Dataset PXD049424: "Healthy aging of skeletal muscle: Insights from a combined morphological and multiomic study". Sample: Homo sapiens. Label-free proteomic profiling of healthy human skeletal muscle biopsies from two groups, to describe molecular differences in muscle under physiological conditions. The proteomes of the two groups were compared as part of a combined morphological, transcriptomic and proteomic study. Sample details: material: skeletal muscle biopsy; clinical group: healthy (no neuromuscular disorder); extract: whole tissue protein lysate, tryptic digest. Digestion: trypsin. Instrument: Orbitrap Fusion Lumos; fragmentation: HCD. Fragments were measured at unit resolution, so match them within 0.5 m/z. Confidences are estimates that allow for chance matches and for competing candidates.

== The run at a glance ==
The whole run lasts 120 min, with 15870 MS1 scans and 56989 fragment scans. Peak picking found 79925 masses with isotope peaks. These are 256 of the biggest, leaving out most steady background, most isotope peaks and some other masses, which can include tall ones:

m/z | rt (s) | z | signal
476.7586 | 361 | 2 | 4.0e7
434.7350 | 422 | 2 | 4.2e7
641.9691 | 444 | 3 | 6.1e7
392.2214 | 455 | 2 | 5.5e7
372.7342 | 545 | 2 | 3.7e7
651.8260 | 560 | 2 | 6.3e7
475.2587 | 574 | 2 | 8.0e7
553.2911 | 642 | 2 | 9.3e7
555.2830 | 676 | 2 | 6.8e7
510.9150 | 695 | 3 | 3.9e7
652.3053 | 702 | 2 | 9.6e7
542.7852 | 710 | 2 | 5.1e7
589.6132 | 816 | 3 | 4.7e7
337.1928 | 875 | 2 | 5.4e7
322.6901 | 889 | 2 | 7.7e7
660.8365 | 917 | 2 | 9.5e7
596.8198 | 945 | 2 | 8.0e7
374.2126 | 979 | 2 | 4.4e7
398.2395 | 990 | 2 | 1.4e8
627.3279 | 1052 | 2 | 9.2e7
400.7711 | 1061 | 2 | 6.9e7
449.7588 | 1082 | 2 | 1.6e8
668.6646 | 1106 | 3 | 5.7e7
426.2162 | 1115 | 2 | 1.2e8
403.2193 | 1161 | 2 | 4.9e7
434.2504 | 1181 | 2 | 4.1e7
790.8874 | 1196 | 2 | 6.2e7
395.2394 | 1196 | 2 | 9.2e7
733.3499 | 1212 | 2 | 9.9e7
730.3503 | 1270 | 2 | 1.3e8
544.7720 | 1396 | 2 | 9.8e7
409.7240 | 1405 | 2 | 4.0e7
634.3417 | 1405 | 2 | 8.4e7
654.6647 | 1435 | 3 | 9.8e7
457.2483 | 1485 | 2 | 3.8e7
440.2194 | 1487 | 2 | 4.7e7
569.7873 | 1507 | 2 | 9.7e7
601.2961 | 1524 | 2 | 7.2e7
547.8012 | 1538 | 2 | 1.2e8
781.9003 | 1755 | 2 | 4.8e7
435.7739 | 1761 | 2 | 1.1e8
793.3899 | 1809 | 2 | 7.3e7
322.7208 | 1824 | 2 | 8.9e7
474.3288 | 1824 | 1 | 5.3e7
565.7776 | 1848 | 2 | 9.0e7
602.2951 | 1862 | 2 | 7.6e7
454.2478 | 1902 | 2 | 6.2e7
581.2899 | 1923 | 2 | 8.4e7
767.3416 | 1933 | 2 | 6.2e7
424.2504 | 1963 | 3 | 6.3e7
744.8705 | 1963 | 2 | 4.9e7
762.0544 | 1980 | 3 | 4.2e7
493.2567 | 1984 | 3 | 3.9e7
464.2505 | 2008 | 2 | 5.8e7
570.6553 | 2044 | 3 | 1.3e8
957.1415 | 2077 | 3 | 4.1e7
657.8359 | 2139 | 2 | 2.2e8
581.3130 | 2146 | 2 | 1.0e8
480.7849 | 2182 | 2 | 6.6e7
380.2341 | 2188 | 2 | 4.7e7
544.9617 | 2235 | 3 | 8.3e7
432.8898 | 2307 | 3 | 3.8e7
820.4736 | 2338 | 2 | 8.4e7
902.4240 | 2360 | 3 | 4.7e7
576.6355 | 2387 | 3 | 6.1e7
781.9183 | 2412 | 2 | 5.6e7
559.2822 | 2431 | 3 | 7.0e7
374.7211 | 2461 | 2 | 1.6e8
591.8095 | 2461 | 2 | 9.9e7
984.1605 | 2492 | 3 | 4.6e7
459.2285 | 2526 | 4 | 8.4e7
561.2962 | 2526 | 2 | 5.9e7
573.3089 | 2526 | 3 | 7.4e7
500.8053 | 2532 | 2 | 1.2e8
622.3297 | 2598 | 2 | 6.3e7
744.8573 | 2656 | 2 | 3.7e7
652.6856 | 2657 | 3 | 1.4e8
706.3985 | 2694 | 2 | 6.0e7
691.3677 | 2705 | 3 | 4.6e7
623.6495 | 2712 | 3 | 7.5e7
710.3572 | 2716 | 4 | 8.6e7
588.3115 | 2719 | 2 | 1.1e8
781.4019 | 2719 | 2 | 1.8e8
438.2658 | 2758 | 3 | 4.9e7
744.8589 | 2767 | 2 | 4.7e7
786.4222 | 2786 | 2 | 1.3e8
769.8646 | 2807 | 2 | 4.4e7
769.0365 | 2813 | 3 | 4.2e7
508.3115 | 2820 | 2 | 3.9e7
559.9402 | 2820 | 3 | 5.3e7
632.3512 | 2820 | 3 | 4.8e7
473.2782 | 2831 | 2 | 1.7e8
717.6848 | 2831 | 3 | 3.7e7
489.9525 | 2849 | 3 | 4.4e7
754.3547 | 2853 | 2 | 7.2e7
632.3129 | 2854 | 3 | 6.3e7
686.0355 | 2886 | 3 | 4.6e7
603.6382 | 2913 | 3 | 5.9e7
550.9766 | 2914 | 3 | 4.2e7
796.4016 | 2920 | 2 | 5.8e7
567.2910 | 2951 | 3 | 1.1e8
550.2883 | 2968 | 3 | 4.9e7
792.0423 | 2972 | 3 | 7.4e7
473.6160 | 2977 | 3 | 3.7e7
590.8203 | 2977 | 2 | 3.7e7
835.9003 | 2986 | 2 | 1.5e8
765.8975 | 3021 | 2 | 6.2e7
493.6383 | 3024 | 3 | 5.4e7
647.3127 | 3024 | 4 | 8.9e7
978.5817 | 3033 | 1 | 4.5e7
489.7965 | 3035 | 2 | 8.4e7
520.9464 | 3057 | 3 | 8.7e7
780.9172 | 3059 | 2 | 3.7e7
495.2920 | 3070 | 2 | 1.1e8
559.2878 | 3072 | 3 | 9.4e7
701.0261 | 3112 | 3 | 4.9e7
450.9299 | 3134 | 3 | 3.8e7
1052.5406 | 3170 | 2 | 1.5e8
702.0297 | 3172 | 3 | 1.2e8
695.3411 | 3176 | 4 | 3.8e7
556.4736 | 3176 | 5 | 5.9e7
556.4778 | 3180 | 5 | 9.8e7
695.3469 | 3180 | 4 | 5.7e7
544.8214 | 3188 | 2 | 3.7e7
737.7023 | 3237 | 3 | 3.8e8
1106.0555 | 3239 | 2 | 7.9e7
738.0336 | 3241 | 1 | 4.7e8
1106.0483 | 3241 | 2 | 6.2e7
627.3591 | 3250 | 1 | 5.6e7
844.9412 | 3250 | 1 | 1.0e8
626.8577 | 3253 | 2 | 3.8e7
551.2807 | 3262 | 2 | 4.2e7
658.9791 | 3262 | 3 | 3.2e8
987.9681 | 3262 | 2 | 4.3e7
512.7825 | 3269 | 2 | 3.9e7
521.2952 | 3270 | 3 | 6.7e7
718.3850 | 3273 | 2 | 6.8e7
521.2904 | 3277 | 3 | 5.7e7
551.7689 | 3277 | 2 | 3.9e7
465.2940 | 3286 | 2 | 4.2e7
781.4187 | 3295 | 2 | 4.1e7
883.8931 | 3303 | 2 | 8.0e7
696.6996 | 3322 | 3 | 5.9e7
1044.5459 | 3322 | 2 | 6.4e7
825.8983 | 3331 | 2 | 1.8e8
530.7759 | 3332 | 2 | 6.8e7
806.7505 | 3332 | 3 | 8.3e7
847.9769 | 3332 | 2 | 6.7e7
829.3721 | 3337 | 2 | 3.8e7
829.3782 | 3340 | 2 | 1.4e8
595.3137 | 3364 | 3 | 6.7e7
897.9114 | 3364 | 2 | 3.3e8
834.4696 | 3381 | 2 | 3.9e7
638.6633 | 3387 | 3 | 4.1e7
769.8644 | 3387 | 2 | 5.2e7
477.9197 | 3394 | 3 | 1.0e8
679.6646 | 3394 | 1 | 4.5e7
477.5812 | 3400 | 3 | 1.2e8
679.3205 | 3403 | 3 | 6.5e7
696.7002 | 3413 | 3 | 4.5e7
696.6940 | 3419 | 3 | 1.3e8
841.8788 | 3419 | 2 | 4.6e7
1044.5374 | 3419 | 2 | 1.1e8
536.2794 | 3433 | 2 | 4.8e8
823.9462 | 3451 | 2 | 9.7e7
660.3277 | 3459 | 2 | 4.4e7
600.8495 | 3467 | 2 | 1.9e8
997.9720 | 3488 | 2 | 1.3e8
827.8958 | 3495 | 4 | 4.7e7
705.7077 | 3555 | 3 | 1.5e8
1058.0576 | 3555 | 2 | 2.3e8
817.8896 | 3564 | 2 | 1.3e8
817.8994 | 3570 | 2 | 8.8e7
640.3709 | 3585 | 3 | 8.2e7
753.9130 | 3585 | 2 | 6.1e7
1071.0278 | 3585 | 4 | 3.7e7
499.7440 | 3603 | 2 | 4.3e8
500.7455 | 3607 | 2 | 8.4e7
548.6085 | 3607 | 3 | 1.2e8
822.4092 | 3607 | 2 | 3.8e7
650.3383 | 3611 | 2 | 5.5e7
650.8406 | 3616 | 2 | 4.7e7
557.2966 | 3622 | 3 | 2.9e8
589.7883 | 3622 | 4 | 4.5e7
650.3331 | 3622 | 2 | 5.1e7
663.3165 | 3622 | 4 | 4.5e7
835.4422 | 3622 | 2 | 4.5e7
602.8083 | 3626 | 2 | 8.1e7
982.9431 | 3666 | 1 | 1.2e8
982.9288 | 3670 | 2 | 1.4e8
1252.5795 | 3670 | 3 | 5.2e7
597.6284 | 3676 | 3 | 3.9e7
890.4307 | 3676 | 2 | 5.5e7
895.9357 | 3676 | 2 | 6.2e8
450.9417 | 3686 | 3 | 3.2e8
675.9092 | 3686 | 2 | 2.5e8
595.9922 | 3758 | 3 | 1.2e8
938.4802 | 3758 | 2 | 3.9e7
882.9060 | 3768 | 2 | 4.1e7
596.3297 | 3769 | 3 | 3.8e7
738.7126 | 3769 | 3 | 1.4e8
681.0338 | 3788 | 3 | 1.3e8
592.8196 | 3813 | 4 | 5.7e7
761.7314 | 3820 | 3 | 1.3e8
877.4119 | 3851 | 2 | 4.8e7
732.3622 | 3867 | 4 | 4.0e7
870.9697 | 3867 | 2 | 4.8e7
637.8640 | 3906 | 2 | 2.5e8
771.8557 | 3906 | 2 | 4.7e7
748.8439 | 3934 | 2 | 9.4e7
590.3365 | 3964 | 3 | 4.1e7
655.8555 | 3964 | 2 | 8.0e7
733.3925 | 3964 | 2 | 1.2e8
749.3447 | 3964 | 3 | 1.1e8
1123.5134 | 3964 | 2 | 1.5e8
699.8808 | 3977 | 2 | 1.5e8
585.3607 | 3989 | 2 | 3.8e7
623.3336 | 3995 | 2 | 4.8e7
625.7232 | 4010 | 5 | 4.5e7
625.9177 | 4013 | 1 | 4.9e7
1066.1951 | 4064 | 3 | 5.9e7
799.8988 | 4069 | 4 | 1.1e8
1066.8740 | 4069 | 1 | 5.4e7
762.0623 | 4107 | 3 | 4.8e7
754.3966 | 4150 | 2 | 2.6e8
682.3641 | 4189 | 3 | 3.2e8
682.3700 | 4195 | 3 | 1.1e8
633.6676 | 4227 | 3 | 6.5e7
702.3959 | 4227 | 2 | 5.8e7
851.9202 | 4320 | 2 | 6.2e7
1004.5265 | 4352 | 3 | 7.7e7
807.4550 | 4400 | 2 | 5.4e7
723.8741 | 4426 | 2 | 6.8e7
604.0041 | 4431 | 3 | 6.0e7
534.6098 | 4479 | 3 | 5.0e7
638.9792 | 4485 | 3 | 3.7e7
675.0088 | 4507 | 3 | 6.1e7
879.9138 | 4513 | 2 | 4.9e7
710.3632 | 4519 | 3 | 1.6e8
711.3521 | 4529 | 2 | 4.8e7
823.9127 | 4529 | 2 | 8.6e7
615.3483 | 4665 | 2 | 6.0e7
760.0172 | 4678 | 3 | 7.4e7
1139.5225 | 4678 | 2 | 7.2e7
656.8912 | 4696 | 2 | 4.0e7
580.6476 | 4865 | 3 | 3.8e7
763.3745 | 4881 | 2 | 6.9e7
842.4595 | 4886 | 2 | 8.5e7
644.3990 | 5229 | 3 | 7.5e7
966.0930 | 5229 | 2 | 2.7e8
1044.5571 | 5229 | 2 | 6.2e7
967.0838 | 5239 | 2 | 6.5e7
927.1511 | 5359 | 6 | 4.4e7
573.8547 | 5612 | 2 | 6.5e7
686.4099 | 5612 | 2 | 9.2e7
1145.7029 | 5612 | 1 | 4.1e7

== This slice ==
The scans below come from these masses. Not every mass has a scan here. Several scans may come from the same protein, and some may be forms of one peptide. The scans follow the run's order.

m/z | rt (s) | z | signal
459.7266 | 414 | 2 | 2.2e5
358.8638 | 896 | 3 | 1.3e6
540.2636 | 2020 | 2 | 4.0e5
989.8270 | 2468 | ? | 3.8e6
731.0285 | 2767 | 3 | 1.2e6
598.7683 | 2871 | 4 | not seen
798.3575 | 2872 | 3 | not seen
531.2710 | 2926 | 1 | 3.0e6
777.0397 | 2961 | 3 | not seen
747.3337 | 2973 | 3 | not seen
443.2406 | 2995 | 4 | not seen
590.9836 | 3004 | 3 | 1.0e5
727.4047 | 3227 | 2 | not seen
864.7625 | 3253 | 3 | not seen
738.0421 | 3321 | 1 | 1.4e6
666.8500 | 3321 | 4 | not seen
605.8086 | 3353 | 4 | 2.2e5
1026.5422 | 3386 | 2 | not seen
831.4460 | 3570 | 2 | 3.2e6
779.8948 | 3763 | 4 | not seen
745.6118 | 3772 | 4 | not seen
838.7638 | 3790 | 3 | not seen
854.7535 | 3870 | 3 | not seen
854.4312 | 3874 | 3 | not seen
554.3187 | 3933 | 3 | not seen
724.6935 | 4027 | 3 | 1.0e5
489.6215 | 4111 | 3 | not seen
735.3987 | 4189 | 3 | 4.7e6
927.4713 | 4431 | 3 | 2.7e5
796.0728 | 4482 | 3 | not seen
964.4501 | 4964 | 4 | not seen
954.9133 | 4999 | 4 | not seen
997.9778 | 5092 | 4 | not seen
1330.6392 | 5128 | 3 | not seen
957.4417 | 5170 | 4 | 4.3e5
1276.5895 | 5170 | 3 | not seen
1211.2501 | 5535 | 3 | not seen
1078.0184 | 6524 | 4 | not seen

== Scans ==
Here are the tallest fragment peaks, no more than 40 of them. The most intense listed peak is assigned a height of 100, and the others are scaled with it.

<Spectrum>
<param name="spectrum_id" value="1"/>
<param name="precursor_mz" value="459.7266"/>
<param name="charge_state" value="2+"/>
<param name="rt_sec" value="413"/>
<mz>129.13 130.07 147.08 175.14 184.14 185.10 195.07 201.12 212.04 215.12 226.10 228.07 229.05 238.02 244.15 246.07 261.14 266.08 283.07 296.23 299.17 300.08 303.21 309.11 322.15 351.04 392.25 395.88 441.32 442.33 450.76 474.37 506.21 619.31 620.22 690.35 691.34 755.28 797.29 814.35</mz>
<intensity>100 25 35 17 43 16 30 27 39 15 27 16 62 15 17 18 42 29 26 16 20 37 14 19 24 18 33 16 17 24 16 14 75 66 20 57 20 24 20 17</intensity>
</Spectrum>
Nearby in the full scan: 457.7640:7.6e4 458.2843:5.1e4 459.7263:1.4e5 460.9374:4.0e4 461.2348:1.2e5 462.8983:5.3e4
Peptide call: NNALNMNK
How sure: very strong, 99%
Source protein: Nebulin (NEB, P20929)
Peak annotations: y1 = 147.08; y2 = 261.14; y3 = 392.25; y4 = 506.21; y5 = 619.31; y6 = 690.35; b2 = 229.05; b3 = 300.08; y1-H2O = 129.13; y2-NH3 = 244.15; b2-NH3 = 212.04; b3-NH3 = 283.07; b7-NH3 = 755.28; a2 = 201.12; p-H2O++ = 450.76; y5 isotope = 620.22; y6 isotope = 691.34

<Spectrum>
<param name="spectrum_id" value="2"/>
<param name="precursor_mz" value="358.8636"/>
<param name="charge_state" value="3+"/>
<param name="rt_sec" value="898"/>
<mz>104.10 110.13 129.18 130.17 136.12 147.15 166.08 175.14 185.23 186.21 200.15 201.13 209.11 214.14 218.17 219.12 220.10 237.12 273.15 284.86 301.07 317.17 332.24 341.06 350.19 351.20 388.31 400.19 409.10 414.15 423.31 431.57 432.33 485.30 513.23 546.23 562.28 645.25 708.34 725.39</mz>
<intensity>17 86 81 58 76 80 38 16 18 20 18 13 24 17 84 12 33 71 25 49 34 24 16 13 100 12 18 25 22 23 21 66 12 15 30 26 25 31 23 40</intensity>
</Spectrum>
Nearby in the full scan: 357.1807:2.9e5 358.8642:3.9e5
Peptide call: LVHYMNVAK
How sure: very strong, 99%
Source protein: Nebulin (NEB, P20929)
Peak annotations: y1 = 147.15; y2 = 218.17; y3 = 317.17; y5 = 562.28; y6 = 725.39; y7++ = 431.57; b3 = 350.19; b4 = 513.23; y1-H2O = 129.18; y2-H2O = 200.15; y6-NH3 = 708.34; b3-H2O = 332.24; a2 = 185.23; immonium M = 104.10; immonium H = 110.13; immonium Y = 136.12; b3 isotope = 351.20

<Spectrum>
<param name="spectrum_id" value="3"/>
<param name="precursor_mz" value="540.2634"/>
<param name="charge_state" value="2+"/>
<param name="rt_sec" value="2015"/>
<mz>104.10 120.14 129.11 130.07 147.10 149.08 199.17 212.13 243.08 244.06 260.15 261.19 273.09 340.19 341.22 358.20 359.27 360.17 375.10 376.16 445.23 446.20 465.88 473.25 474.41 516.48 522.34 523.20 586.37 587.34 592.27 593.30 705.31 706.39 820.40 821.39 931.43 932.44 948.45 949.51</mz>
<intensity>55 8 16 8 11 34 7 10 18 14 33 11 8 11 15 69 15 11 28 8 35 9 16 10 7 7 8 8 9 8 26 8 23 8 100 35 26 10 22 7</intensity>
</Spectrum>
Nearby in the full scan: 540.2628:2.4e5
Peptide call: MQDLFSPNK
How sure: very strong, 99%
Source protein: Nebulin (NEB, P20929)
Peak annotations: y1 = 147.10; y2 = 261.19; y3 = 358.20; y4 = 445.23; y5 = 592.27; y7 = 820.40; y8 = 948.45; b2 = 260.15; b3 = 375.10; y1-H2O = 129.11; y3-H2O = 340.19; y3-NH3 = 341.22; y8-NH3 = 931.43; y8-H2O++ = 465.88; b2-NH3 or y2-H2O = 243.08; y6 or b6-NH3 = 705.31; immonium F = 120.14; y3 isotope = 359.27; b3 isotope = 376.16; y4 isotope = 446.20; y5 isotope = 593.30; y7 isotope = 821.39; y8-NH3 isotope = 932.44; y8 isotope = 949.51

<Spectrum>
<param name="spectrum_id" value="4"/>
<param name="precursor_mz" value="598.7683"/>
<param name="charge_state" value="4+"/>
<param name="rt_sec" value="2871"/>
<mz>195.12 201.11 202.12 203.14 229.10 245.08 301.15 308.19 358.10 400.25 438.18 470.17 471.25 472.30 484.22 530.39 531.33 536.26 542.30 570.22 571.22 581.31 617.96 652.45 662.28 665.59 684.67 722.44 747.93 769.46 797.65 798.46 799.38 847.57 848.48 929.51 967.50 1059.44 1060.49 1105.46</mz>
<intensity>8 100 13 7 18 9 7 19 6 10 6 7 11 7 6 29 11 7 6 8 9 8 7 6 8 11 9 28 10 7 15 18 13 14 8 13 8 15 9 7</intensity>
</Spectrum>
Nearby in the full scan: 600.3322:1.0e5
Peptide call: DILGHYVGSFEDPYHSHC(cam)MK
How sure: very strong, 99%
Source protein: Nebulin (NEB, P20929)
Peak annotations: y3 = 438.18; y5 = 662.28; y8 = 1059.44; y8++ = 530.39; y11+++ = 484.22; y12++ = 769.46; y14++ = 847.57; y16+++ = 665.59; y17+++ = 684.67; b2 = 229.10; b5 = 536.26; b7 = 798.46; a2 = 201.11; b14++ or y13++ = 797.65; y8 isotope = 1060.49

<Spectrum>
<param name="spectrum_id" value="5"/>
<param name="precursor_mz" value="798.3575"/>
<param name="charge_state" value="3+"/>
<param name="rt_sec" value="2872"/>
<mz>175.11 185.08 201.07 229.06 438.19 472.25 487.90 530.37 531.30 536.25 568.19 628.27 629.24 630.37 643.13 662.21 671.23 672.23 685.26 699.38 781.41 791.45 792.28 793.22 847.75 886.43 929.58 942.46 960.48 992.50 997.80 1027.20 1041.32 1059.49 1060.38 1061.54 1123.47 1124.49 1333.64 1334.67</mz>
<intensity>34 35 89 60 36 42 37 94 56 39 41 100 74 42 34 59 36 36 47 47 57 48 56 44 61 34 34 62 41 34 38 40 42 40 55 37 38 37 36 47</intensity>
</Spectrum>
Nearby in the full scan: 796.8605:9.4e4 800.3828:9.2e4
Peptide call: DILGHYVGSFEDPYHSHC(cam)MK picked at isotope +1
How sure: strong, 90%
Source protein: Nebulin (NEB, P20929)
Peak annotations: y3 = 438.19; y5 = 662.21; y8 = 1059.49; y8++ = 530.37; y14++ = 847.75; y16++ = 997.80; b2 = 229.06; b5 = 536.25; b6 = 699.38; b9 = 942.46; b12 = 1333.64; b19++ = 1123.47; a2 = 201.07; p-H2O+++ = 792.28

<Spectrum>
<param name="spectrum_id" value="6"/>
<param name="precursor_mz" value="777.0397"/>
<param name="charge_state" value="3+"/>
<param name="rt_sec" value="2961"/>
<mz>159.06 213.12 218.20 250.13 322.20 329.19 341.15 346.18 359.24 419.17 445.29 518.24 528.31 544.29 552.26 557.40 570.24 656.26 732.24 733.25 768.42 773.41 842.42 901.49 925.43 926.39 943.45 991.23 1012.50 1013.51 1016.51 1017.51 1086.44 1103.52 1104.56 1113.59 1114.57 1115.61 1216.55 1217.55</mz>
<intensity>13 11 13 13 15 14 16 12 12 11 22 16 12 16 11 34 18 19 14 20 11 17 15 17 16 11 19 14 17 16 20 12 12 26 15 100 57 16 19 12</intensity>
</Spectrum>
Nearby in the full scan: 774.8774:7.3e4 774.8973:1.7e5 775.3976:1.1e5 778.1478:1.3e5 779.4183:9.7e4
Peptide call: NYLHQWTC(cam)LPDQNDVVQAK
How sure: very strong, 99%
Source protein: Nebulin (NEB, P20929)
Peak annotations: y2 = 218.20; y3 = 346.18; y4 = 445.29; y5 = 544.29; y7 = 773.41; y8 = 901.49; y9 = 1016.51; y10 = 1113.59; y10++ = 557.40; b4 = 528.31; b5 = 656.26; b6 = 842.42; b7 = 943.45; b8 = 1103.52; b8++ = 552.26; b9 = 1216.55; b7-H2O = 925.43; b8-NH3 = 1086.44; a2 = 250.13; immonium W = 159.06; y9 isotope = 1017.51; b8 isotope = 1104.56; y10 isotope = 1114.57; b9 isotope = 1217.55

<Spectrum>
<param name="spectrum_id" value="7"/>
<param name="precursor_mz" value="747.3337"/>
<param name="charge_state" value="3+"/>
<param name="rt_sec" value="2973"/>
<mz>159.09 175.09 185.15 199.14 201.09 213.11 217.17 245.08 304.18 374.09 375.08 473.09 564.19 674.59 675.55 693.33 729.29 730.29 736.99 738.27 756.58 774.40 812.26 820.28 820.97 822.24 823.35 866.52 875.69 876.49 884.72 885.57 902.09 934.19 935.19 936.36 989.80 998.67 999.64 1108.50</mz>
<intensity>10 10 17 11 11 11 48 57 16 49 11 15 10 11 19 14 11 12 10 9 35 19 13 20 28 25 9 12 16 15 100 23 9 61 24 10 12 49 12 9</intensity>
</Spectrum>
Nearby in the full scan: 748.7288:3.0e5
Peptide call: DEEVQQYREQLEEMEER
How sure: very strong, 99%
Source protein: Syncoilin (SYNC, Q9H7C4)
Peak annotations: y1 = 175.09; y2 = 304.18; y4 = 564.19; y5 = 693.33; y6 = 822.24; y10++ = 674.59; y11++ = 756.58; y12++ = 820.28; y13++ = 884.72; y14++ = 934.19; y15++ = 998.67; b2 = 245.08; b3 = 374.09; b4 = 473.09; b6 = 729.29; b12++ = 774.40; a2 or y3++ = 217.17; b3 isotope = 375.08; y6 isotope = 823.35

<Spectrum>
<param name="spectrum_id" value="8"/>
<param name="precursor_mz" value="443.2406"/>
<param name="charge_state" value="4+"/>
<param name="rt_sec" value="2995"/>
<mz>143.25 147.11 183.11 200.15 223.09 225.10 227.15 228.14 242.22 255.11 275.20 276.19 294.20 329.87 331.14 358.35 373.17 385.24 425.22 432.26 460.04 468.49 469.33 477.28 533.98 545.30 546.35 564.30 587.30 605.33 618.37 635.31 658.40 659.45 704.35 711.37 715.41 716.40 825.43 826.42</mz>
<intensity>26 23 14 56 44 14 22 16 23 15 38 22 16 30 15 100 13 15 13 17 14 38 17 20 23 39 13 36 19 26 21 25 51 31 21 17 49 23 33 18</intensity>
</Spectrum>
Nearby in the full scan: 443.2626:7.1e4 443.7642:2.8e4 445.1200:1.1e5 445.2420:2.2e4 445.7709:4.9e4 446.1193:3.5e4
Peptide call: FKLDTVLQNFSSDKK
How sure: very strong, 99%
Source protein: Nebulin (NEB, P20929)
Peak annotations: y1 = 147.11; y2 = 275.20; y4 = 477.28; y5 = 564.30; y6 = 711.37; y7 = 825.43; y9++ = 533.98; b5 = 605.33; b6 = 704.35; y3-NH3 = 373.17; b5-H2O = 587.30; y7 isotope = 826.42

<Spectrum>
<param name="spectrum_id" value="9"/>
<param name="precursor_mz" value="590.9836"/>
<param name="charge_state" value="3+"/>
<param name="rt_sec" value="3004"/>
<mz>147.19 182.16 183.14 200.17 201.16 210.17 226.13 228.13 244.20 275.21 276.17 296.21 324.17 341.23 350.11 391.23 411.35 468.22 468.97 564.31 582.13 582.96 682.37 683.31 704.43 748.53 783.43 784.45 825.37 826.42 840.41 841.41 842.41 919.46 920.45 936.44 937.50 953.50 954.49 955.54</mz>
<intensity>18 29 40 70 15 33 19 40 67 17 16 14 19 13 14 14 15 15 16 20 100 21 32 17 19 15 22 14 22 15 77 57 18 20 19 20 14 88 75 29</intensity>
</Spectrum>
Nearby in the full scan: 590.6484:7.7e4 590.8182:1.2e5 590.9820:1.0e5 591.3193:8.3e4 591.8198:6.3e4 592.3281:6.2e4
Against scan 8, the neutral mass is about 1.00 Da heavier. Recurring here: that scan's b6, y1, y2 and y5.
Peptide call: FKLDTVLQN(deam)FSSDKK
How sure: weak, 55%
Alternative assignments: FKLDTVLQ(deam)NFSSDKK (very weak, 30%); FKLDTVLQNFSSDKK picked at isotope +1 (very weak, 10%)
Source protein: Nebulin (NEB, P20929)
Peak annotations (top candidate): y1 = 147.19; y2 = 275.21; y5 = 564.31; y13++ = 748.53; b6 = 704.43; y8-H2O++ = 468.97; b12-H2O++ = 682.37

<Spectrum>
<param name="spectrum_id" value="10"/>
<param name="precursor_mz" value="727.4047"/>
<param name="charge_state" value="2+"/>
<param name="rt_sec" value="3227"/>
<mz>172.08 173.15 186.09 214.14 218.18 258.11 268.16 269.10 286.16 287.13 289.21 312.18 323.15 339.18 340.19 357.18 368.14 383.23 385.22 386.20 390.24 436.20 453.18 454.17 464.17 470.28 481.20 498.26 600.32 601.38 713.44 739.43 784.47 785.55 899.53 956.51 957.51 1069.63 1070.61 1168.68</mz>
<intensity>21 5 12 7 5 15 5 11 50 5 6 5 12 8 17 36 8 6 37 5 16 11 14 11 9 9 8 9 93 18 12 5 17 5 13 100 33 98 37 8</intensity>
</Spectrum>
Peptide call: GNNVLGDAIPITAAK
How sure: very strong, 99%
Source protein: Nebulin (NEB, P20929)
Peak annotations: y2 = 218.18; y3 = 289.21; y4 = 390.24; y6 = 600.32; y7 = 713.44; y8 = 784.47; y9 = 899.53; y10 = 956.51; y11 = 1069.63; y12 = 1168.68; b2 = 172.08; b3 = 286.16; b4 = 385.22; b5 = 498.26; b3-H2O = 268.16; b3-NH3 = 269.10; b4-NH3 = 368.14; b5-NH3 = 481.20; a3 = 258.11; a5 = 470.28; y7++ or a4 = 357.18; b4 isotope = 386.20; y6 isotope = 601.38; y8 isotope = 785.55; y10 isotope = 957.51; y11 isotope = 1070.61

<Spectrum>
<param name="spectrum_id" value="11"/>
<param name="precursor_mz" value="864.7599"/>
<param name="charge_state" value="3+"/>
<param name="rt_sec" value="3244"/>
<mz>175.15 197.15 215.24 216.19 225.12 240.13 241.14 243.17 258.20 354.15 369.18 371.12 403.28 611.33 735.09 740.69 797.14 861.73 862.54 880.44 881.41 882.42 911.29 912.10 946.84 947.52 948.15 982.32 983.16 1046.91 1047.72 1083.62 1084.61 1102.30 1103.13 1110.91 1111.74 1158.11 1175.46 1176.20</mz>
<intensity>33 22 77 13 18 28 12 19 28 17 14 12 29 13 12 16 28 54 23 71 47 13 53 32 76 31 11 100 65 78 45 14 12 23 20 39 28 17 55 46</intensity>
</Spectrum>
Peptide call: EIEQEAAVELSQLRDPQ(deam)HDLDR
How sure: weak, 40%
Alternative assignments: EIEQEAAVELSQ(deam)LRDPQHDLDR (weak, 40%)
The fragments leave the site open.
Source protein: Cytochrome b-c1 complex subunit Rieske, mitochondrial (UQCRFS1, P47985), if the peptide is right
Peak annotations (top candidate): y1 = 175.15; y3 = 403.28; y12++ = 740.69; y14++ = 861.73; y15++ = 911.29; y16++ = 946.84; y17++ = 982.32; y18++ = 1046.91; y19++ = 1110.91; y20++ = 1175.46; b2 = 243.17; y19-H2O++ = 1102.30; b2-H2O = 225.12; b3-H2O = 354.15; b5-H2O = 611.33; a2 = 215.24

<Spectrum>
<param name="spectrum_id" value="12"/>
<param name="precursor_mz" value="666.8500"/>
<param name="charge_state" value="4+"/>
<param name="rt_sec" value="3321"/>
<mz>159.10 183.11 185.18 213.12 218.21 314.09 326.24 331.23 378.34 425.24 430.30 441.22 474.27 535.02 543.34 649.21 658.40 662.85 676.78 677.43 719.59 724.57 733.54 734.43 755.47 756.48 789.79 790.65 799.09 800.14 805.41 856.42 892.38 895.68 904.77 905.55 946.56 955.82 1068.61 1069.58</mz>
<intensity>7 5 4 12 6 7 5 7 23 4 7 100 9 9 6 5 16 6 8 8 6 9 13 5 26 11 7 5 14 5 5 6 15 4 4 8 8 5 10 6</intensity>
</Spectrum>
Peptide call: EAWDKDKTQIHIMPDTPDIVLAK
How sure: strong, 90%
Source protein: Nebulin (NEB, P20929)
Peak annotations: y2 = 218.21; y3 = 331.23; y4 = 430.30; y5 = 543.34; y6 = 658.40; y7 = 755.47; y7++ = 378.34; y10 = 1068.61; y10++ = 535.02; b11++ = 676.78; b12++ = 733.54; b13++ = 799.09; b2-H2O = 183.11; b12-H2O++ = 724.57; a4 = 474.27; immonium W = 159.10; y7 isotope = 756.48; y10 isotope = 1069.58

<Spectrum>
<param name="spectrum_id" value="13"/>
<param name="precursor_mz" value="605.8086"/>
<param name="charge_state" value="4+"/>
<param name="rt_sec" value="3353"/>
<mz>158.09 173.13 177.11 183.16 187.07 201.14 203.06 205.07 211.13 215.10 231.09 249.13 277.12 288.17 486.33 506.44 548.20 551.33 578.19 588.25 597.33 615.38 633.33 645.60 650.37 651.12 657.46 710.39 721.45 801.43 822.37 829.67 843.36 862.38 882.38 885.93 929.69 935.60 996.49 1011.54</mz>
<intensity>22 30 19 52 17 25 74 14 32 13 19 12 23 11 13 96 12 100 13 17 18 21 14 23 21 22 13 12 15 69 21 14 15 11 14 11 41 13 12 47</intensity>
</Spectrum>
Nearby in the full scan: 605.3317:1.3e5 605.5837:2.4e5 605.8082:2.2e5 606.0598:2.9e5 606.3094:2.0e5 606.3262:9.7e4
Peptide call: MVGFQSLQDDPKLVHYMNVAK
How sure: strong, 90%
Source protein: Nebulin (NEB, P20929)
Peak annotations: y7 = 862.38; y14++ = 829.67; y15++ = 885.93; y16++ = 929.69; b2 = 231.09; b3 = 288.17; y2-NH3 = 201.14; b6-NH3 = 633.33; b13-H2O++ = 721.45; a2 = 203.06; b6 or y11++ = 650.37

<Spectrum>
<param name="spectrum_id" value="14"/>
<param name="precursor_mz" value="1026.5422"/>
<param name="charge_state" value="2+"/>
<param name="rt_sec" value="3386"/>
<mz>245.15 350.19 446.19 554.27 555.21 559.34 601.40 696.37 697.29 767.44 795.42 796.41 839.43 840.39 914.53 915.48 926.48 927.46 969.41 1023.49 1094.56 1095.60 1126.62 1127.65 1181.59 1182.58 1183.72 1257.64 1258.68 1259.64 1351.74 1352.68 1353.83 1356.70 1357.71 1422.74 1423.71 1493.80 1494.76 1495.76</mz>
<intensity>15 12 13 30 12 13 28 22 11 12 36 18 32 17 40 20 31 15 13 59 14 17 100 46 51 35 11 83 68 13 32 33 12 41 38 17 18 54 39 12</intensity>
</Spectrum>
Peptide call: DKTTIHVMPDTPDILLSR
How sure: very strong, 99%
Source protein: Nebulin (NEB, P20929)
Peak annotations: y5 = 601.40; y8 = 914.53; y10 = 1126.62; y11 = 1257.64; y12 = 1356.70; y13 = 1493.80; y17++ = 969.41; b4 = 446.19; b5 = 559.34; b6 = 696.37; b7 = 795.42; b8 = 926.48; b9 = 1023.49; b15++ = 839.43; y2-NH3 = 245.15; a7 = 767.44; a13 = 1423.71; b6 isotope = 697.29; y8 isotope = 915.48; b8 isotope = 927.46; y10 isotope = 1127.65; y11 isotope = 1258.68; y12 isotope = 1357.71; y13 isotope = 1494.76

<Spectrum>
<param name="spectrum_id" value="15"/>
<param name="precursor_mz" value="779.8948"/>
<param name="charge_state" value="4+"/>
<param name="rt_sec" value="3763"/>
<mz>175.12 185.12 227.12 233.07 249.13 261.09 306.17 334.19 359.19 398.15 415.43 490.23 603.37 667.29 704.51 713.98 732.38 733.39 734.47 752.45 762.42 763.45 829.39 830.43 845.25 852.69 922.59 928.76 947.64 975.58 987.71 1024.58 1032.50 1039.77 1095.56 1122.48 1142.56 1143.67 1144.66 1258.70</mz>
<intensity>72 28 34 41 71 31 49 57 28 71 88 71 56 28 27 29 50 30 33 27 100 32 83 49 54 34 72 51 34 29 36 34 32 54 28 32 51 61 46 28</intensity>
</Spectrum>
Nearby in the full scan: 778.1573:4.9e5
Peptide call: LYTEAWDKDKTQIHIMPDTPEIMLAR picked at isotope +1
How sure: moderate, 70%
Alternative assignments: LYTEAWDKDKTQ(deam)IHIMPDTPEIMLAR (very weak, 15%)
Deamidation and a 13C precursor both add about 1 Da.
Source protein: Nebulin (NEB, P20929)
Peak annotations (top candidate): y1 = 175.12; y3 = 359.19; y4 = 490.23; y5 = 603.37; y6 = 732.38; y7 = 829.39; y7++ = 415.43; y10 = 1142.56; y13++ = 762.42; b9 = 1122.48; b16++ = 987.71; b11-H2O++ = 667.29; a2 = 249.13; y6 isotope = 733.39; y7 isotope = 830.43

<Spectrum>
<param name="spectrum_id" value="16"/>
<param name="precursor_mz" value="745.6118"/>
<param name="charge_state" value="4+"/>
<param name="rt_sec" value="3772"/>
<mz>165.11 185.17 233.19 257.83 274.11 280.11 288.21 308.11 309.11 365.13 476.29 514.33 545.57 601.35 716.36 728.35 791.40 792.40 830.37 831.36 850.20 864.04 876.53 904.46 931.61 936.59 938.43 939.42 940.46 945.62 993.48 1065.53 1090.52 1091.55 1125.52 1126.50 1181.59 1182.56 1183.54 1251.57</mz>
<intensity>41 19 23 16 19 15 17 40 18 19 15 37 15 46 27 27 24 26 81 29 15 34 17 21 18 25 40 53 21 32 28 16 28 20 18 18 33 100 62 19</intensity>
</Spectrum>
Peptide call: KLYTEDWEADKSLFYPYNDSPELR
How sure: strong, 90%
Source protein: Nebulin (NEB, P20929)
Peak annotations: y2 = 288.21; y4 = 514.33; y4++ = 257.83; y5 = 601.35; y6 = 716.36; y7 = 830.37; y8 = 993.48; y9 = 1090.52; b8 = 1065.53; b10 = 1251.57; b14++ = 864.04; b15++ = 945.62; b15-H2O++ or b7 = 936.59; y7 isotope = 831.36; y9 isotope = 1091.55

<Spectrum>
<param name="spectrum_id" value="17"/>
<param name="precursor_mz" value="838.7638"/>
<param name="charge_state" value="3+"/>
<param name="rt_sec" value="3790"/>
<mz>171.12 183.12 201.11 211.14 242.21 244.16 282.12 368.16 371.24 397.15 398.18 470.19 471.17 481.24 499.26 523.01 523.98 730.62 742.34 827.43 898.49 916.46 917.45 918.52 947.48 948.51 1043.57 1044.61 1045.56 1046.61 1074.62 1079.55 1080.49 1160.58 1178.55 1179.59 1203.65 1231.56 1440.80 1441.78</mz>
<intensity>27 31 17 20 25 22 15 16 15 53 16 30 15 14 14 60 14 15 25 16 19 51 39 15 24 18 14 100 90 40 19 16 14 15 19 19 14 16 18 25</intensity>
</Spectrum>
Peptide call: GLAEQQAQFTPLADPPDIEFAKK
How sure: strong, 90%
Source protein: Nebulin (NEB, P20929)
Peak annotations: y6++ = 368.16; y8 = 947.48; y9 = 1044.61; y9++ = 523.01; y13 = 1440.80; b2 = 171.12; b3 = 242.21; b4 = 371.24; b5 = 499.26; b10 = 1074.62; b5-H2O or y13+++ = 481.24; y8 isotope = 948.51

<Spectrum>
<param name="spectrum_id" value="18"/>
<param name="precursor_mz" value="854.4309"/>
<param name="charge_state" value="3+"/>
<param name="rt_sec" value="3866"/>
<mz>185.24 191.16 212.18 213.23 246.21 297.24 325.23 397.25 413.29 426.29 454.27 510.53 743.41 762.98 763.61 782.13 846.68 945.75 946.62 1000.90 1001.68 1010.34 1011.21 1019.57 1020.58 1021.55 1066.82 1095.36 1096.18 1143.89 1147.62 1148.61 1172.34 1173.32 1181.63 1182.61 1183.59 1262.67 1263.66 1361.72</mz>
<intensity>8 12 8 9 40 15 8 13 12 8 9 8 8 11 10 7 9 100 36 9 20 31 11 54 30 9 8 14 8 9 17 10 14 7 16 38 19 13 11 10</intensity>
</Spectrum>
Peptide call: AFGPGLEPTGC(cam)IVDKPAEFTIDAR
How sure: very strong, 99%
Source protein: Filamin-C (FLNC, Q14315)
Peak annotations: y2 = 246.21; y7++ = 426.29; y9 = 1019.57; y9++ = 510.53; y10 = 1147.62; y11 = 1262.67; y12 = 1361.72; y15++ = 846.68; y17++ = 945.75; y18++ = 1010.34; y19++ = 1066.82; y20++ = 1095.36; y21++ = 1143.89; y22++ = 1172.34; y22+++ = 782.13; b12-H2O = 1182.61; a2 = 191.16; b15-H2O++ or y21+++ = 762.98; y9 isotope = 1020.58; y10 isotope = 1148.61; b12-H2O isotope = 1183.59; y11 isotope = 1263.66

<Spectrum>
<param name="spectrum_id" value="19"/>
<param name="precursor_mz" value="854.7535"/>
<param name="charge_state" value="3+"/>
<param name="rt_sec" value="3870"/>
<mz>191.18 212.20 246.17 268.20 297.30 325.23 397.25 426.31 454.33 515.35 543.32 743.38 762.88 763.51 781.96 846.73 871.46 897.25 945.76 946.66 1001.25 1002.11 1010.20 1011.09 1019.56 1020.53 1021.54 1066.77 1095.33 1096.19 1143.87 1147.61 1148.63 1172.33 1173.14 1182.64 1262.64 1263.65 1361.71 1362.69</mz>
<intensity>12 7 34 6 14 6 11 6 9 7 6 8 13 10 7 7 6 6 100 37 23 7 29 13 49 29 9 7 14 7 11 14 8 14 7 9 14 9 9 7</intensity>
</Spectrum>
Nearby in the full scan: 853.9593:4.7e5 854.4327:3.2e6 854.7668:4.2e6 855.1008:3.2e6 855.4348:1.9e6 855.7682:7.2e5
Peptide call: AFGPGLEPTGC(cam)IVDKPAEFTIDAR picked at isotope +1
How sure: weak, 45%
Source protein: Filamin-C (FLNC, Q14315), if the peptide is right
Peak annotations: y2 = 246.17; y7++ = 426.31; y9 = 1019.56; y10 = 1147.61; y11 = 1262.64; y12 = 1361.71; y15++ = 846.73; y16++ = 897.25; y17++ = 945.76; y18++ = 1010.20; y19++ = 1066.77; y20++ = 1095.33; y21++ = 1143.87; y22++ = 1172.33; y22+++ = 781.96; b6 = 543.32; b12-H2O = 1182.64; a2 = 191.18; a6 = 515.35; b15-H2O++ or y21+++ = 762.88; y9 isotope = 1020.53; y10 isotope = 1148.63; y11 isotope = 1263.65; y12 isotope = 1362.69

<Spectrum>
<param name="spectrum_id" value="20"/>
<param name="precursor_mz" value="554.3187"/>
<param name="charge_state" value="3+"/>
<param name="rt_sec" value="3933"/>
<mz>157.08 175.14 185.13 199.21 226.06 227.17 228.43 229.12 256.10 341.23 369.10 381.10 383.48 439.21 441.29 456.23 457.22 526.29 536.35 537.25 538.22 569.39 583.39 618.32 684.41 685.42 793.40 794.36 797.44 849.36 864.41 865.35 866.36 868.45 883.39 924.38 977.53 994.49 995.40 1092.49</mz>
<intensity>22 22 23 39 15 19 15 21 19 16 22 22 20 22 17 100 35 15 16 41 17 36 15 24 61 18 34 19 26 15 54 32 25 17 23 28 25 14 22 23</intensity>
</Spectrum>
Peptide call: DKPGAGGPLALDIPALR
How sure: very strong, 99%
Source protein: Unconventional myosin-XVIIIb (MYO18B, Q8IUG5)
Peak annotations: y1 = 175.14; y4 = 456.23; y5 = 569.39; y6 = 684.41; y7 = 797.44; y8 = 868.45; b6 = 526.29; b7 = 583.39; b9 = 793.40; b10 = 864.41; b11 = 977.53; b12 = 1092.49; y1-H2O = 157.08; y4-NH3 = 439.21; b2-H2O = 226.06; b2-NH3 = 227.17; b4-NH3 = 381.10; b3 or y3-H2O = 341.23; y4 isotope = 457.22; y6 isotope = 685.42; b9 isotope = 794.36; b10 isotope = 865.35

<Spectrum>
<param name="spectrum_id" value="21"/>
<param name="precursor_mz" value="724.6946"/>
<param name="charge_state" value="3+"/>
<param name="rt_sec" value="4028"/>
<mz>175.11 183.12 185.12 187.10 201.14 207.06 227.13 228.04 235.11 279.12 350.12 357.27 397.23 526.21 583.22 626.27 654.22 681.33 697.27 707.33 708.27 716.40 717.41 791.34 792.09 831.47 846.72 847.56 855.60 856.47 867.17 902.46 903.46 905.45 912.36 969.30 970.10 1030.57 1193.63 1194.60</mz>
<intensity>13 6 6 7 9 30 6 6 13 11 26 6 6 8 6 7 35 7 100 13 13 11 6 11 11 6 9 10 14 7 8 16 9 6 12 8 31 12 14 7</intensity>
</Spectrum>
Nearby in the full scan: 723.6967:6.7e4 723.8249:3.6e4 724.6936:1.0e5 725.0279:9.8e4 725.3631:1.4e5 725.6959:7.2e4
Peptide call: AYDLQSDSVYKADLEWLR
How sure: very strong, 99%
Source protein: Nebulin (NEB, P20929)
Peak annotations: y1 = 175.11; y5 = 716.40; y6 = 831.47; y7 = 902.46; y8 = 1030.57; y9 = 1193.63; y13++ = 791.34; y14++ = 855.60; y15++ = 912.36; b2 = 235.11; b3 = 350.12; b7++ = 397.23; y11-H2O++ = 681.33; a2 = 207.06; y5 isotope = 717.41; y7 isotope = 903.46; y9 isotope = 1194.60

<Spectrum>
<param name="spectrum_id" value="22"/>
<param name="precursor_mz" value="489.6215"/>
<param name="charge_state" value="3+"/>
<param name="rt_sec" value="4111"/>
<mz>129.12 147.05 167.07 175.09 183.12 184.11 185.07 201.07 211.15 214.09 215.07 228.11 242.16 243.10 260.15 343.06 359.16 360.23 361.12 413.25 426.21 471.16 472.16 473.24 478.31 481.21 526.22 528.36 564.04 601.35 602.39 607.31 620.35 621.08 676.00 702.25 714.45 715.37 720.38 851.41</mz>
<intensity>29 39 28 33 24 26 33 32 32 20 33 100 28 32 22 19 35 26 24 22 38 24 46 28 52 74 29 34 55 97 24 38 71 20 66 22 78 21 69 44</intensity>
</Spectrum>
Peptide call: VQLAGFHILEALR
How sure: very strong, 99%
Source protein: Unconventional myosin-XVIIIb (MYO18B, Q8IUG5)
Peak annotations: y1 = 175.09; y3 = 359.16; y5 = 601.35; y6 = 714.45; y7 = 851.41; y7++ = 426.21; y9++ = 528.36; y10++ = 564.04; y11++ = 620.35; b2 = 228.11; y4-NH3 = 471.16; y5 isotope = 602.39; y6 isotope = 715.37

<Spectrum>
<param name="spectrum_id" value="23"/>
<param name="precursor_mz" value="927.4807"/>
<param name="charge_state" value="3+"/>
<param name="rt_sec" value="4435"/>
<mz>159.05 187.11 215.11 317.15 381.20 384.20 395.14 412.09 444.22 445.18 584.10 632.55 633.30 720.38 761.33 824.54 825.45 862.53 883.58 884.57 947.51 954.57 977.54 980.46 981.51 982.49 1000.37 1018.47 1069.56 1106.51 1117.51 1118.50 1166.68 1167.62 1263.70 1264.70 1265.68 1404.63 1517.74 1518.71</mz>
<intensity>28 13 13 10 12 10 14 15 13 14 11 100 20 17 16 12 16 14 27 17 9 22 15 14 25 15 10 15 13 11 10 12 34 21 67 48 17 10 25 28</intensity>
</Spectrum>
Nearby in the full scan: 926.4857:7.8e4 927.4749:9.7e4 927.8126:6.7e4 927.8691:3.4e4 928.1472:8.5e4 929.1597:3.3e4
Peptide call: (pyro)-QNWEDTKDKYLLPPDAPELVQAVK
How sure: strong, 90%
Source protein: Nebulin (NEB, P20929)
Peak annotations: y3 = 317.15; y4 = 445.18; y8 = 883.58; y9 = 954.57; y10 = 1069.56; y11 = 1166.68; y11++ = 584.10; y12 = 1263.70; y12++ = 632.55; b3 = 412.09; b8 = 1000.37; b11 = 1404.63; b12 = 1517.74; b3-NH3 = 395.14; a3 = 384.20; immonium W = 159.05; y8 isotope = 884.57; y11 isotope = 1167.62; y12 isotope = 1264.70; b12 isotope = 1518.71

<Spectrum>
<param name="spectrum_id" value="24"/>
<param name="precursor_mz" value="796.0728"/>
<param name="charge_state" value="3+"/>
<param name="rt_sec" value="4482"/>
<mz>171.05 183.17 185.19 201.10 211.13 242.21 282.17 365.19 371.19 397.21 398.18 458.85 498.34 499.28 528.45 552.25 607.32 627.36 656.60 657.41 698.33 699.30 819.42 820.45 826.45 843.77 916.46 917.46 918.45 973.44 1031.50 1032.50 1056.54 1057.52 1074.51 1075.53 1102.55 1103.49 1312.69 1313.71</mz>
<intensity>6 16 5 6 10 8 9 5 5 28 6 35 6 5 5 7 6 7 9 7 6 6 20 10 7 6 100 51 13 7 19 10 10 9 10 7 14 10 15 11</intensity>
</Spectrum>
Against scan 17, this peptide measures about 128.07 Da lighter. Shared peaks include that scan's b2, b3, b4, b5 and b10. Shifted by that mass, divided by the ion's charge: scan 17's y8 to 819.42 (y7 here), y9 to 916.46 (y8 here), y9++ to 458.85 (y8++ here), y13 to 1312.69 (y12 here).
Peptide call: GLAEQQAQFTPLADPPDIEFAK
How sure: very strong, 99%
Source protein: Nebulin (NEB, P20929)
Peak annotations: y3 = 365.19; y3++ = 183.17; y5 = 607.32; y7 = 819.42; y8 = 916.46; y8++ = 458.85; y9 = 1031.50; y10 = 1102.55; y10++ = 552.25; y12 = 1312.69; y12++ = 656.60; b2 = 171.05; b3 = 242.21; b4 = 371.19; b5 = 499.28; b6 = 627.36; b7 = 698.33; b8 = 826.45; b9 = 973.44; b10 = 1074.51; y2-NH3 = 201.10; b10-H2O = 1056.54; y7 isotope = 820.45; y8 isotope = 917.46; y9 isotope = 1032.50; b10 isotope = 1075.53; y10 isotope = 1103.49; y12 isotope = 1313.71

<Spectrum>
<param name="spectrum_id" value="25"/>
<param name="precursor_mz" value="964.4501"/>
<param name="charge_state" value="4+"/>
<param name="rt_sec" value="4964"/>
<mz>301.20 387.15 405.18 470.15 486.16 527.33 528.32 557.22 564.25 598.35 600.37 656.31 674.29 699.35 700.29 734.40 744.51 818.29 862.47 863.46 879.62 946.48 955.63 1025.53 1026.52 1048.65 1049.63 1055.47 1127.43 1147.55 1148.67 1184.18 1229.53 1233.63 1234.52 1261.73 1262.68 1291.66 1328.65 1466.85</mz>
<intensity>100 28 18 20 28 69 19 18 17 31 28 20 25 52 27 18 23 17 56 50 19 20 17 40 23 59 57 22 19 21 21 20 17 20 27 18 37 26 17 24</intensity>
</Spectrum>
Peptide call: VTCTVSTPDGAELDVDVVENHDGTFDIYYTAPEPGK
How sure: strong, 90%
Source protein: Filamin-C (FLNC, Q14315)
Peak annotations: y3 = 301.20; y5 = 527.33; y6 = 598.35; y7 = 699.35; y8 = 862.47; y9 = 1025.53; y21++ = 1184.18; y22++ = 1233.63; y29+++ = 1055.47; b4 = 405.18; b4-H2O = 387.15; b7-H2O = 674.29; y5 isotope = 528.32; y7 isotope = 700.29; y9 isotope = 1026.52

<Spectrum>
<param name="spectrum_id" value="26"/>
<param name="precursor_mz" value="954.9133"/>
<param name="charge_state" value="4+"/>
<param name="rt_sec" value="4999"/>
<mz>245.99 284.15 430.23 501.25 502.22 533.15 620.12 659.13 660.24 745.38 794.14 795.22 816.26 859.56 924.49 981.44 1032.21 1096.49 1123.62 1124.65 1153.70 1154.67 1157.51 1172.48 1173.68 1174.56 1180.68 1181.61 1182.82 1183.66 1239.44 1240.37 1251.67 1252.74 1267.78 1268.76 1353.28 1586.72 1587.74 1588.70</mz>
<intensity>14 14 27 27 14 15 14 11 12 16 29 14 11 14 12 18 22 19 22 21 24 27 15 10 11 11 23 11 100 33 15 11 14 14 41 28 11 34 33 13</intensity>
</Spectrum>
Peptide call: (ac)-MMNNSGYSDAGLGLGDETDEMPSTEKDLAEDAPWK
How sure: strong, 90%
Source protein: Filamin-C (FLNC, Q14315)
Peak annotations: y3 = 430.23; y4 = 501.25; y6 = 745.38; y7 = 816.26; y10 = 1172.48; y14 = 1586.72; y14++ = 794.14; y15++ = 859.56; y17++ = 981.44; y18++ = 1032.21; y19++ = 1096.49; y21++ = 1182.82; y22++ = 1239.44; y23++ = 1267.78; b4 = 533.15; b5 = 620.12; y21-H2O++ = 1173.68; b6-H2O = 659.13; b6-NH3 = 660.24; y14 isotope = 1587.74

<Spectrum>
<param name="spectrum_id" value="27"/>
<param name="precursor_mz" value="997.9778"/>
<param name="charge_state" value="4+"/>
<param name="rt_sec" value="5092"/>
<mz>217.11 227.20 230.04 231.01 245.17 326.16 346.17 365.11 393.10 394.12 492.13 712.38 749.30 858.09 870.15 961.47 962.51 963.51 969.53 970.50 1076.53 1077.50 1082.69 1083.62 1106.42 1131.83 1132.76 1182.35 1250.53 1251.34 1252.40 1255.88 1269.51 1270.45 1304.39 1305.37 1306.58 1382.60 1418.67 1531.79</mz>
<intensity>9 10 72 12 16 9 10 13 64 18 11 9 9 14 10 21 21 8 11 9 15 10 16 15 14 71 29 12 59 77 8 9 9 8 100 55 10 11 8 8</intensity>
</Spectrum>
Peptide call: DNKDGSC(cam)TVEYIPFTPGDYDVNITFGGRPIPGSPFR
How sure: strong, 90%
Source protein: Filamin-C (FLNC, Q14315)
Peak annotations: y10 = 1083.62; y16++ = 858.09; y21++ = 1131.83; y22++ = 1182.35; y23++ = 1255.88; y24++ = 1304.39; y24+++ = 870.15; b2 = 230.04; b10 = 1106.42; b11 = 1269.51; b12 = 1382.60; a7 = 749.30; b11 isotope = 1270.45

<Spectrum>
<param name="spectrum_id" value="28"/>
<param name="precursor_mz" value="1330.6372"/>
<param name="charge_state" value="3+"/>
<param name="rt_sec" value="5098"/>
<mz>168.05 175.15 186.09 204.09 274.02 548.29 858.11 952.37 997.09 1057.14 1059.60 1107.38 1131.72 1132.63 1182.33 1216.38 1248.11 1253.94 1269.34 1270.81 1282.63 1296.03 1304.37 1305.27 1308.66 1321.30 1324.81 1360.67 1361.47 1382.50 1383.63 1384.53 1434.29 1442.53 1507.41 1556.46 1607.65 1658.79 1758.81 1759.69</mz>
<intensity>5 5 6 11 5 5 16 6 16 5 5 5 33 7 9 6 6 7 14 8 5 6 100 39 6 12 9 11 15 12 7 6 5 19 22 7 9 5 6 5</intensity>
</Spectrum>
Peptide call: DNKDGSC(cam)TVEYIPFTPGDYDVNITFGGRPIPGSPFR picked at isotope +1
How sure: strong, 85%
Source protein: Filamin-C (FLNC, Q14315)
Peak annotations: y1 = 175.15; y16++ = 858.11; y18++ = 997.09; y21++ = 1131.72; y22++ = 1182.33; y24++ = 1304.37; y25++ = 1360.67; y26++ = 1442.53; y28++ = 1556.46; y32++ = 1758.81; y34+++ = 1253.94; b11 = 1269.34; b12 = 1382.50; y12-NH3 = 1270.81; b12 isotope = 1383.63

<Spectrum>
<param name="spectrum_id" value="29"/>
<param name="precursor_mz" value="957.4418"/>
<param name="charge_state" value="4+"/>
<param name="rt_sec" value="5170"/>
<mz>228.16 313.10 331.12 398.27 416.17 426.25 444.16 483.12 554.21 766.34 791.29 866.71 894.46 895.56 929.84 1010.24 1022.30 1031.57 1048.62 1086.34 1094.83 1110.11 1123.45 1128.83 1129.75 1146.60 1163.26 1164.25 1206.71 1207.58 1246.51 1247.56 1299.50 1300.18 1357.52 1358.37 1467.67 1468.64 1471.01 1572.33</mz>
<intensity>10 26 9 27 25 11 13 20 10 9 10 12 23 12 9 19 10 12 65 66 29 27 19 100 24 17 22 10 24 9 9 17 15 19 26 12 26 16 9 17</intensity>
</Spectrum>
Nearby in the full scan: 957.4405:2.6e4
Peptide call: EGSGIGAIDSNLDWSHNFTNMLGYTDHQFTELTR
How sure: very strong, 99%
Source protein: Citrate synthase, mitochondrial (CS, O75390)
Peak annotations: y6 = 766.34; y7 = 894.46; y8 = 1031.57; y9 = 1146.60; y10 = 1247.56; y12 = 1467.67; y18++ = 1094.83; y19++ = 1163.26; y20++ = 1206.71; y21++ = 1299.50; y21+++ = 866.71; y22++ = 1357.52; y24++ = 1471.01; y26+++ = 1048.62; y29+++ = 1128.83; b4 = 331.12; b5 = 444.16; b4-H2O = 313.10; b5-H2O = 426.25; b6-H2O = 483.12; b7-H2O = 554.21; a5 = 416.17; y7 isotope = 895.56; y12 isotope = 1468.64

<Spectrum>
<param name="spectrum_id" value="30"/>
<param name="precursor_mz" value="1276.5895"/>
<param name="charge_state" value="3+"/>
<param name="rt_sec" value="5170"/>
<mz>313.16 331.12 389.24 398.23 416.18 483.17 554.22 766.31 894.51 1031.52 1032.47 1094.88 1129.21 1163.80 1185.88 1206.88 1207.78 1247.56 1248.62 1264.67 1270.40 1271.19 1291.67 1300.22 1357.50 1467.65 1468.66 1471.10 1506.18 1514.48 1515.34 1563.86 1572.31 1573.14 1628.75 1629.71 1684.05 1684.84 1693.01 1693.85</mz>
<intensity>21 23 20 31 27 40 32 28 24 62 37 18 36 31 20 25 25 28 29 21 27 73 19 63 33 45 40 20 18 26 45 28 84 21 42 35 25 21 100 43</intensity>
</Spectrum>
Peptide call: EGSGIGAIDSNLDWSHN(deam)FTNMLGYTDHQFTELTR
How sure: weak, 40%
Alternative assignments: EGSGIGAIDSNLDWSHNFTN(deam)MLGYTDHQFTELTR (very weak, 35%)
The fragments leave the site open.
Source protein: Citrate synthase, mitochondrial (CS, O75390), if the peptide is right
Peak annotations (top candidate): y3 = 389.24; y6 = 766.31; y7 = 894.51; y8 = 1031.52; y10 = 1247.56; y12 = 1467.65; y18++ = 1094.88; y19++ = 1163.80; y20++ = 1206.88; y21++ = 1300.22; y22++ = 1357.50; y24++ = 1471.10; y25++ = 1514.48; y26++ = 1572.31; y27++ = 1628.75; y29++ = 1693.01; y29+++ = 1129.21; y31+++ = 1185.88; b4 = 331.12; b4-H2O = 313.16; b6-H2O = 483.17; b7-H2O = 554.22; a5 = 416.18; y29-H2O++ or y29-NH3++ = 1684.05; y8 isotope = 1032.47; y12 isotope = 1468.66

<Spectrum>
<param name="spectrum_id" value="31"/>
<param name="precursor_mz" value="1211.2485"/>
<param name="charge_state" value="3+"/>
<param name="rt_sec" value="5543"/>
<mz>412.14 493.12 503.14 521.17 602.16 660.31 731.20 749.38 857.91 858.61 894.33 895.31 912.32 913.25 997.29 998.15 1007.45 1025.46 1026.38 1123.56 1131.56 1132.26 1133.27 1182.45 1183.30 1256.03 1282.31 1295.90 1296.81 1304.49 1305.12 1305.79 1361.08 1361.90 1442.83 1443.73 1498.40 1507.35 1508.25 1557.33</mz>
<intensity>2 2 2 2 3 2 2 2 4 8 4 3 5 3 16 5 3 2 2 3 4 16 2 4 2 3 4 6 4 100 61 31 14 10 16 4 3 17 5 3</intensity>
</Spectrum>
Compared with scan 27, the neutral mass is about 357.16 Da lighter. Recurring here: scan 27's y16++, y21++, y22++ and y24++. Shifted by that mass: that scan's b10 to 749.38 (b7 here), b11 to 912.32 (b8 here), b12 to 1025.46 (b9 here).
Peptide call: DGSC(cam)TVEYIPFTPGDYDVNITFGGRPIPGSPFR
How sure: strong, 90%
Source protein: Filamin-C (FLNC, Q14315)
Peak annotations: y6 = 660.31; y16++ = 857.91; y18++ = 997.29; y21++ = 1131.56; y22++ = 1182.45; y24++ = 1304.49; y25++ = 1361.08; b5 = 521.17; b7 = 749.38; b8 = 912.32; b9 = 1025.46; y11-NH3 = 1123.56; b6-H2O = 602.16; b7-H2O = 731.20; b8-H2O = 894.33; b9-H2O = 1007.45; b8-H2O isotope = 895.31; b8 isotope = 913.25

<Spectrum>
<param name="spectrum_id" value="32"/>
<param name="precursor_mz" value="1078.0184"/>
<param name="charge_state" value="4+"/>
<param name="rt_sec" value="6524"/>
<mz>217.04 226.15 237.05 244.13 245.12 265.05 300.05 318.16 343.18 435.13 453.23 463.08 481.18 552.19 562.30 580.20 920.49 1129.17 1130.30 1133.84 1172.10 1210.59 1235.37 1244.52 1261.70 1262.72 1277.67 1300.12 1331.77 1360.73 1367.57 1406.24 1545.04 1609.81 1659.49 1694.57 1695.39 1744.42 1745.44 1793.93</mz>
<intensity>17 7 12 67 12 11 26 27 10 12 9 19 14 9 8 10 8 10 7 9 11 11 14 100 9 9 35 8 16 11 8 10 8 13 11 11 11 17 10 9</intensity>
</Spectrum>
Peptide call: TDTYVTDNGDGTYRVQYTAYEEGVHLVEVLYDEVAVPK
How sure: strong, 90%
Source protein: Filamin-C (FLNC, Q14315)
Peak annotations: y2 = 244.13; y3 = 343.18; y8 = 920.49; y11 = 1261.70; y12 = 1360.73; y32+++ = 1210.59; b2 = 217.04; b3 = 318.16; b4 = 481.18; b5 = 580.20; y2-H2O = 226.15; b3-H2O = 300.05; b4-H2O = 463.08; b5-H2O = 562.30; a4 = 453.23; a5 = 552.19; y30+++ or b20-H2O++ = 1133.84; y11 isotope = 1262.72

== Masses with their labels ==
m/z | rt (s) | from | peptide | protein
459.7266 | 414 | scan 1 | NNALNMNK | NEB
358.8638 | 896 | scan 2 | LVHYMNVAK | NEB
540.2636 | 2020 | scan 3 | MQDLFSPNK | NEB
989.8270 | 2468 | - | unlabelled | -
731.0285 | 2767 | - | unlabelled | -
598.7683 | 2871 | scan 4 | DILGHYVGSFEDPYHSHC(cam)MK | NEB
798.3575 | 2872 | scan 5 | DILGHYVGSFEDPYHSHC(cam)MK picked at isotope +1 | NEB
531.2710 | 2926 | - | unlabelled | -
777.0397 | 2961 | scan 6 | NYLHQWTC(cam)LPDQNDVVQAK | NEB
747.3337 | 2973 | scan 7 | DEEVQQYREQLEEMEER | SYNC
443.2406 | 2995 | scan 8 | FKLDTVLQNFSSDKK | NEB
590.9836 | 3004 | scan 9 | FKLDTVLQN(deam)FSSDKK (modification uncertain) | NEB
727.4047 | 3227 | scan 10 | GNNVLGDAIPITAAK | NEB
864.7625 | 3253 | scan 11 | EIEQEAAVELSQLRDPQ(deam)HDLDR (only a guess) | UQCRFS1, if the peptide is right
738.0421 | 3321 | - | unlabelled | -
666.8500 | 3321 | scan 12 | EAWDKDKTQIHIMPDTPDIVLAK | NEB
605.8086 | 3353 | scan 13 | MVGFQSLQDDPKLVHYMNVAK | NEB
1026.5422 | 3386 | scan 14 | DKTTIHVMPDTPDILLSR | NEB
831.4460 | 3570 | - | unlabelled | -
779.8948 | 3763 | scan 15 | LYTEAWDKDKTQIHIMPDTPEIMLAR picked at isotope +1 (uncertain) | NEB
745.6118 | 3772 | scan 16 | KLYTEDWEADKSLFYPYNDSPELR | NEB
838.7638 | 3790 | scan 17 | GLAEQQAQFTPLADPPDIEFAKK | NEB
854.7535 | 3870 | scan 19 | AFGPGLEPTGC(cam)IVDKPAEFTIDAR picked at isotope +1 (only a guess) | FLNC, if the peptide is right
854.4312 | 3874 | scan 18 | AFGPGLEPTGC(cam)IVDKPAEFTIDAR | FLNC
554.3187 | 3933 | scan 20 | DKPGAGGPLALDIPALR | MYO18B
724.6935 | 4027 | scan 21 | AYDLQSDSVYKADLEWLR | NEB
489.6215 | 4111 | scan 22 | VQLAGFHILEALR | MYO18B
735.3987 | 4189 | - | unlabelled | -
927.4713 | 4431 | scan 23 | (pyro)-QNWEDTKDKYLLPPDAPELVQAVK | NEB
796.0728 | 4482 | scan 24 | GLAEQQAQFTPLADPPDIEFAK | NEB
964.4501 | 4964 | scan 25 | VTCTVSTPDGAELDVDVVENHDGTFDIYYTAPEPGK | FLNC
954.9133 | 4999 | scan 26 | (ac)-MMNNSGYSDAGLGLGDETDEMPSTEKDLAEDAPWK | FLNC
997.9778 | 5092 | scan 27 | DNKDGSC(cam)TVEYIPFTPGDYDVNITFGGRPIPGSPFR | FLNC
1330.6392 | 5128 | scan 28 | DNKDGSC(cam)TVEYIPFTPGDYDVNITFGGRPIPGSPFR picked at isotope +1 | FLNC
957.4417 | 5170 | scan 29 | EGSGIGAIDSNLDWSHNFTNMLGYTDHQFTELTR | CS
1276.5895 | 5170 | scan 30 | EGSGIGAIDSNLDWSHN(deam)FTNMLGYTDHQFTELTR (only a guess) | CS, if the peptide is right
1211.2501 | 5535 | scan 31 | DGSC(cam)TVEYIPFTPGDYDVNITFGGRPIPGSPFR | FLNC
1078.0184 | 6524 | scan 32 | TDTYVTDNGDGTYRVQYTAYEEGVHLVEVLYDEVAVPK | FLNC

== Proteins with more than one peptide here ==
- Scans 1, 2, 3, 4, 5, 6, 8, 9, 10, 12, 13, 14, 15, 16, 17, 21, 23 and 24: 16 peptides of Nebulin (NEB, P20929). These scans cover residues 92-100, 174-197, 205-228, 245-267, 407-421, 429-448, 1099-1119, 1307-1321, 1756-1773, 2383-2401, 2482-2504, 2965-2990, 3199-3206 and 4104-4121 of its 8525 residues.
- Scans 18, 25, 26, 27, 28, 31 and 32: 6 peptides of Filamin-C (FLNC, Q14315). These scans cover residues 1-35, 672-695, 1300-1337, 1399-1434 and 1678-1713 of its 2725 residues. Scan 19 may belong here too.
- Scans 20 and 22: 2 peptides of Unconventional myosin-XVIIIb (MYO18B, Q8IUG5). These scans cover residues 1225-1254 of its 2567 residues.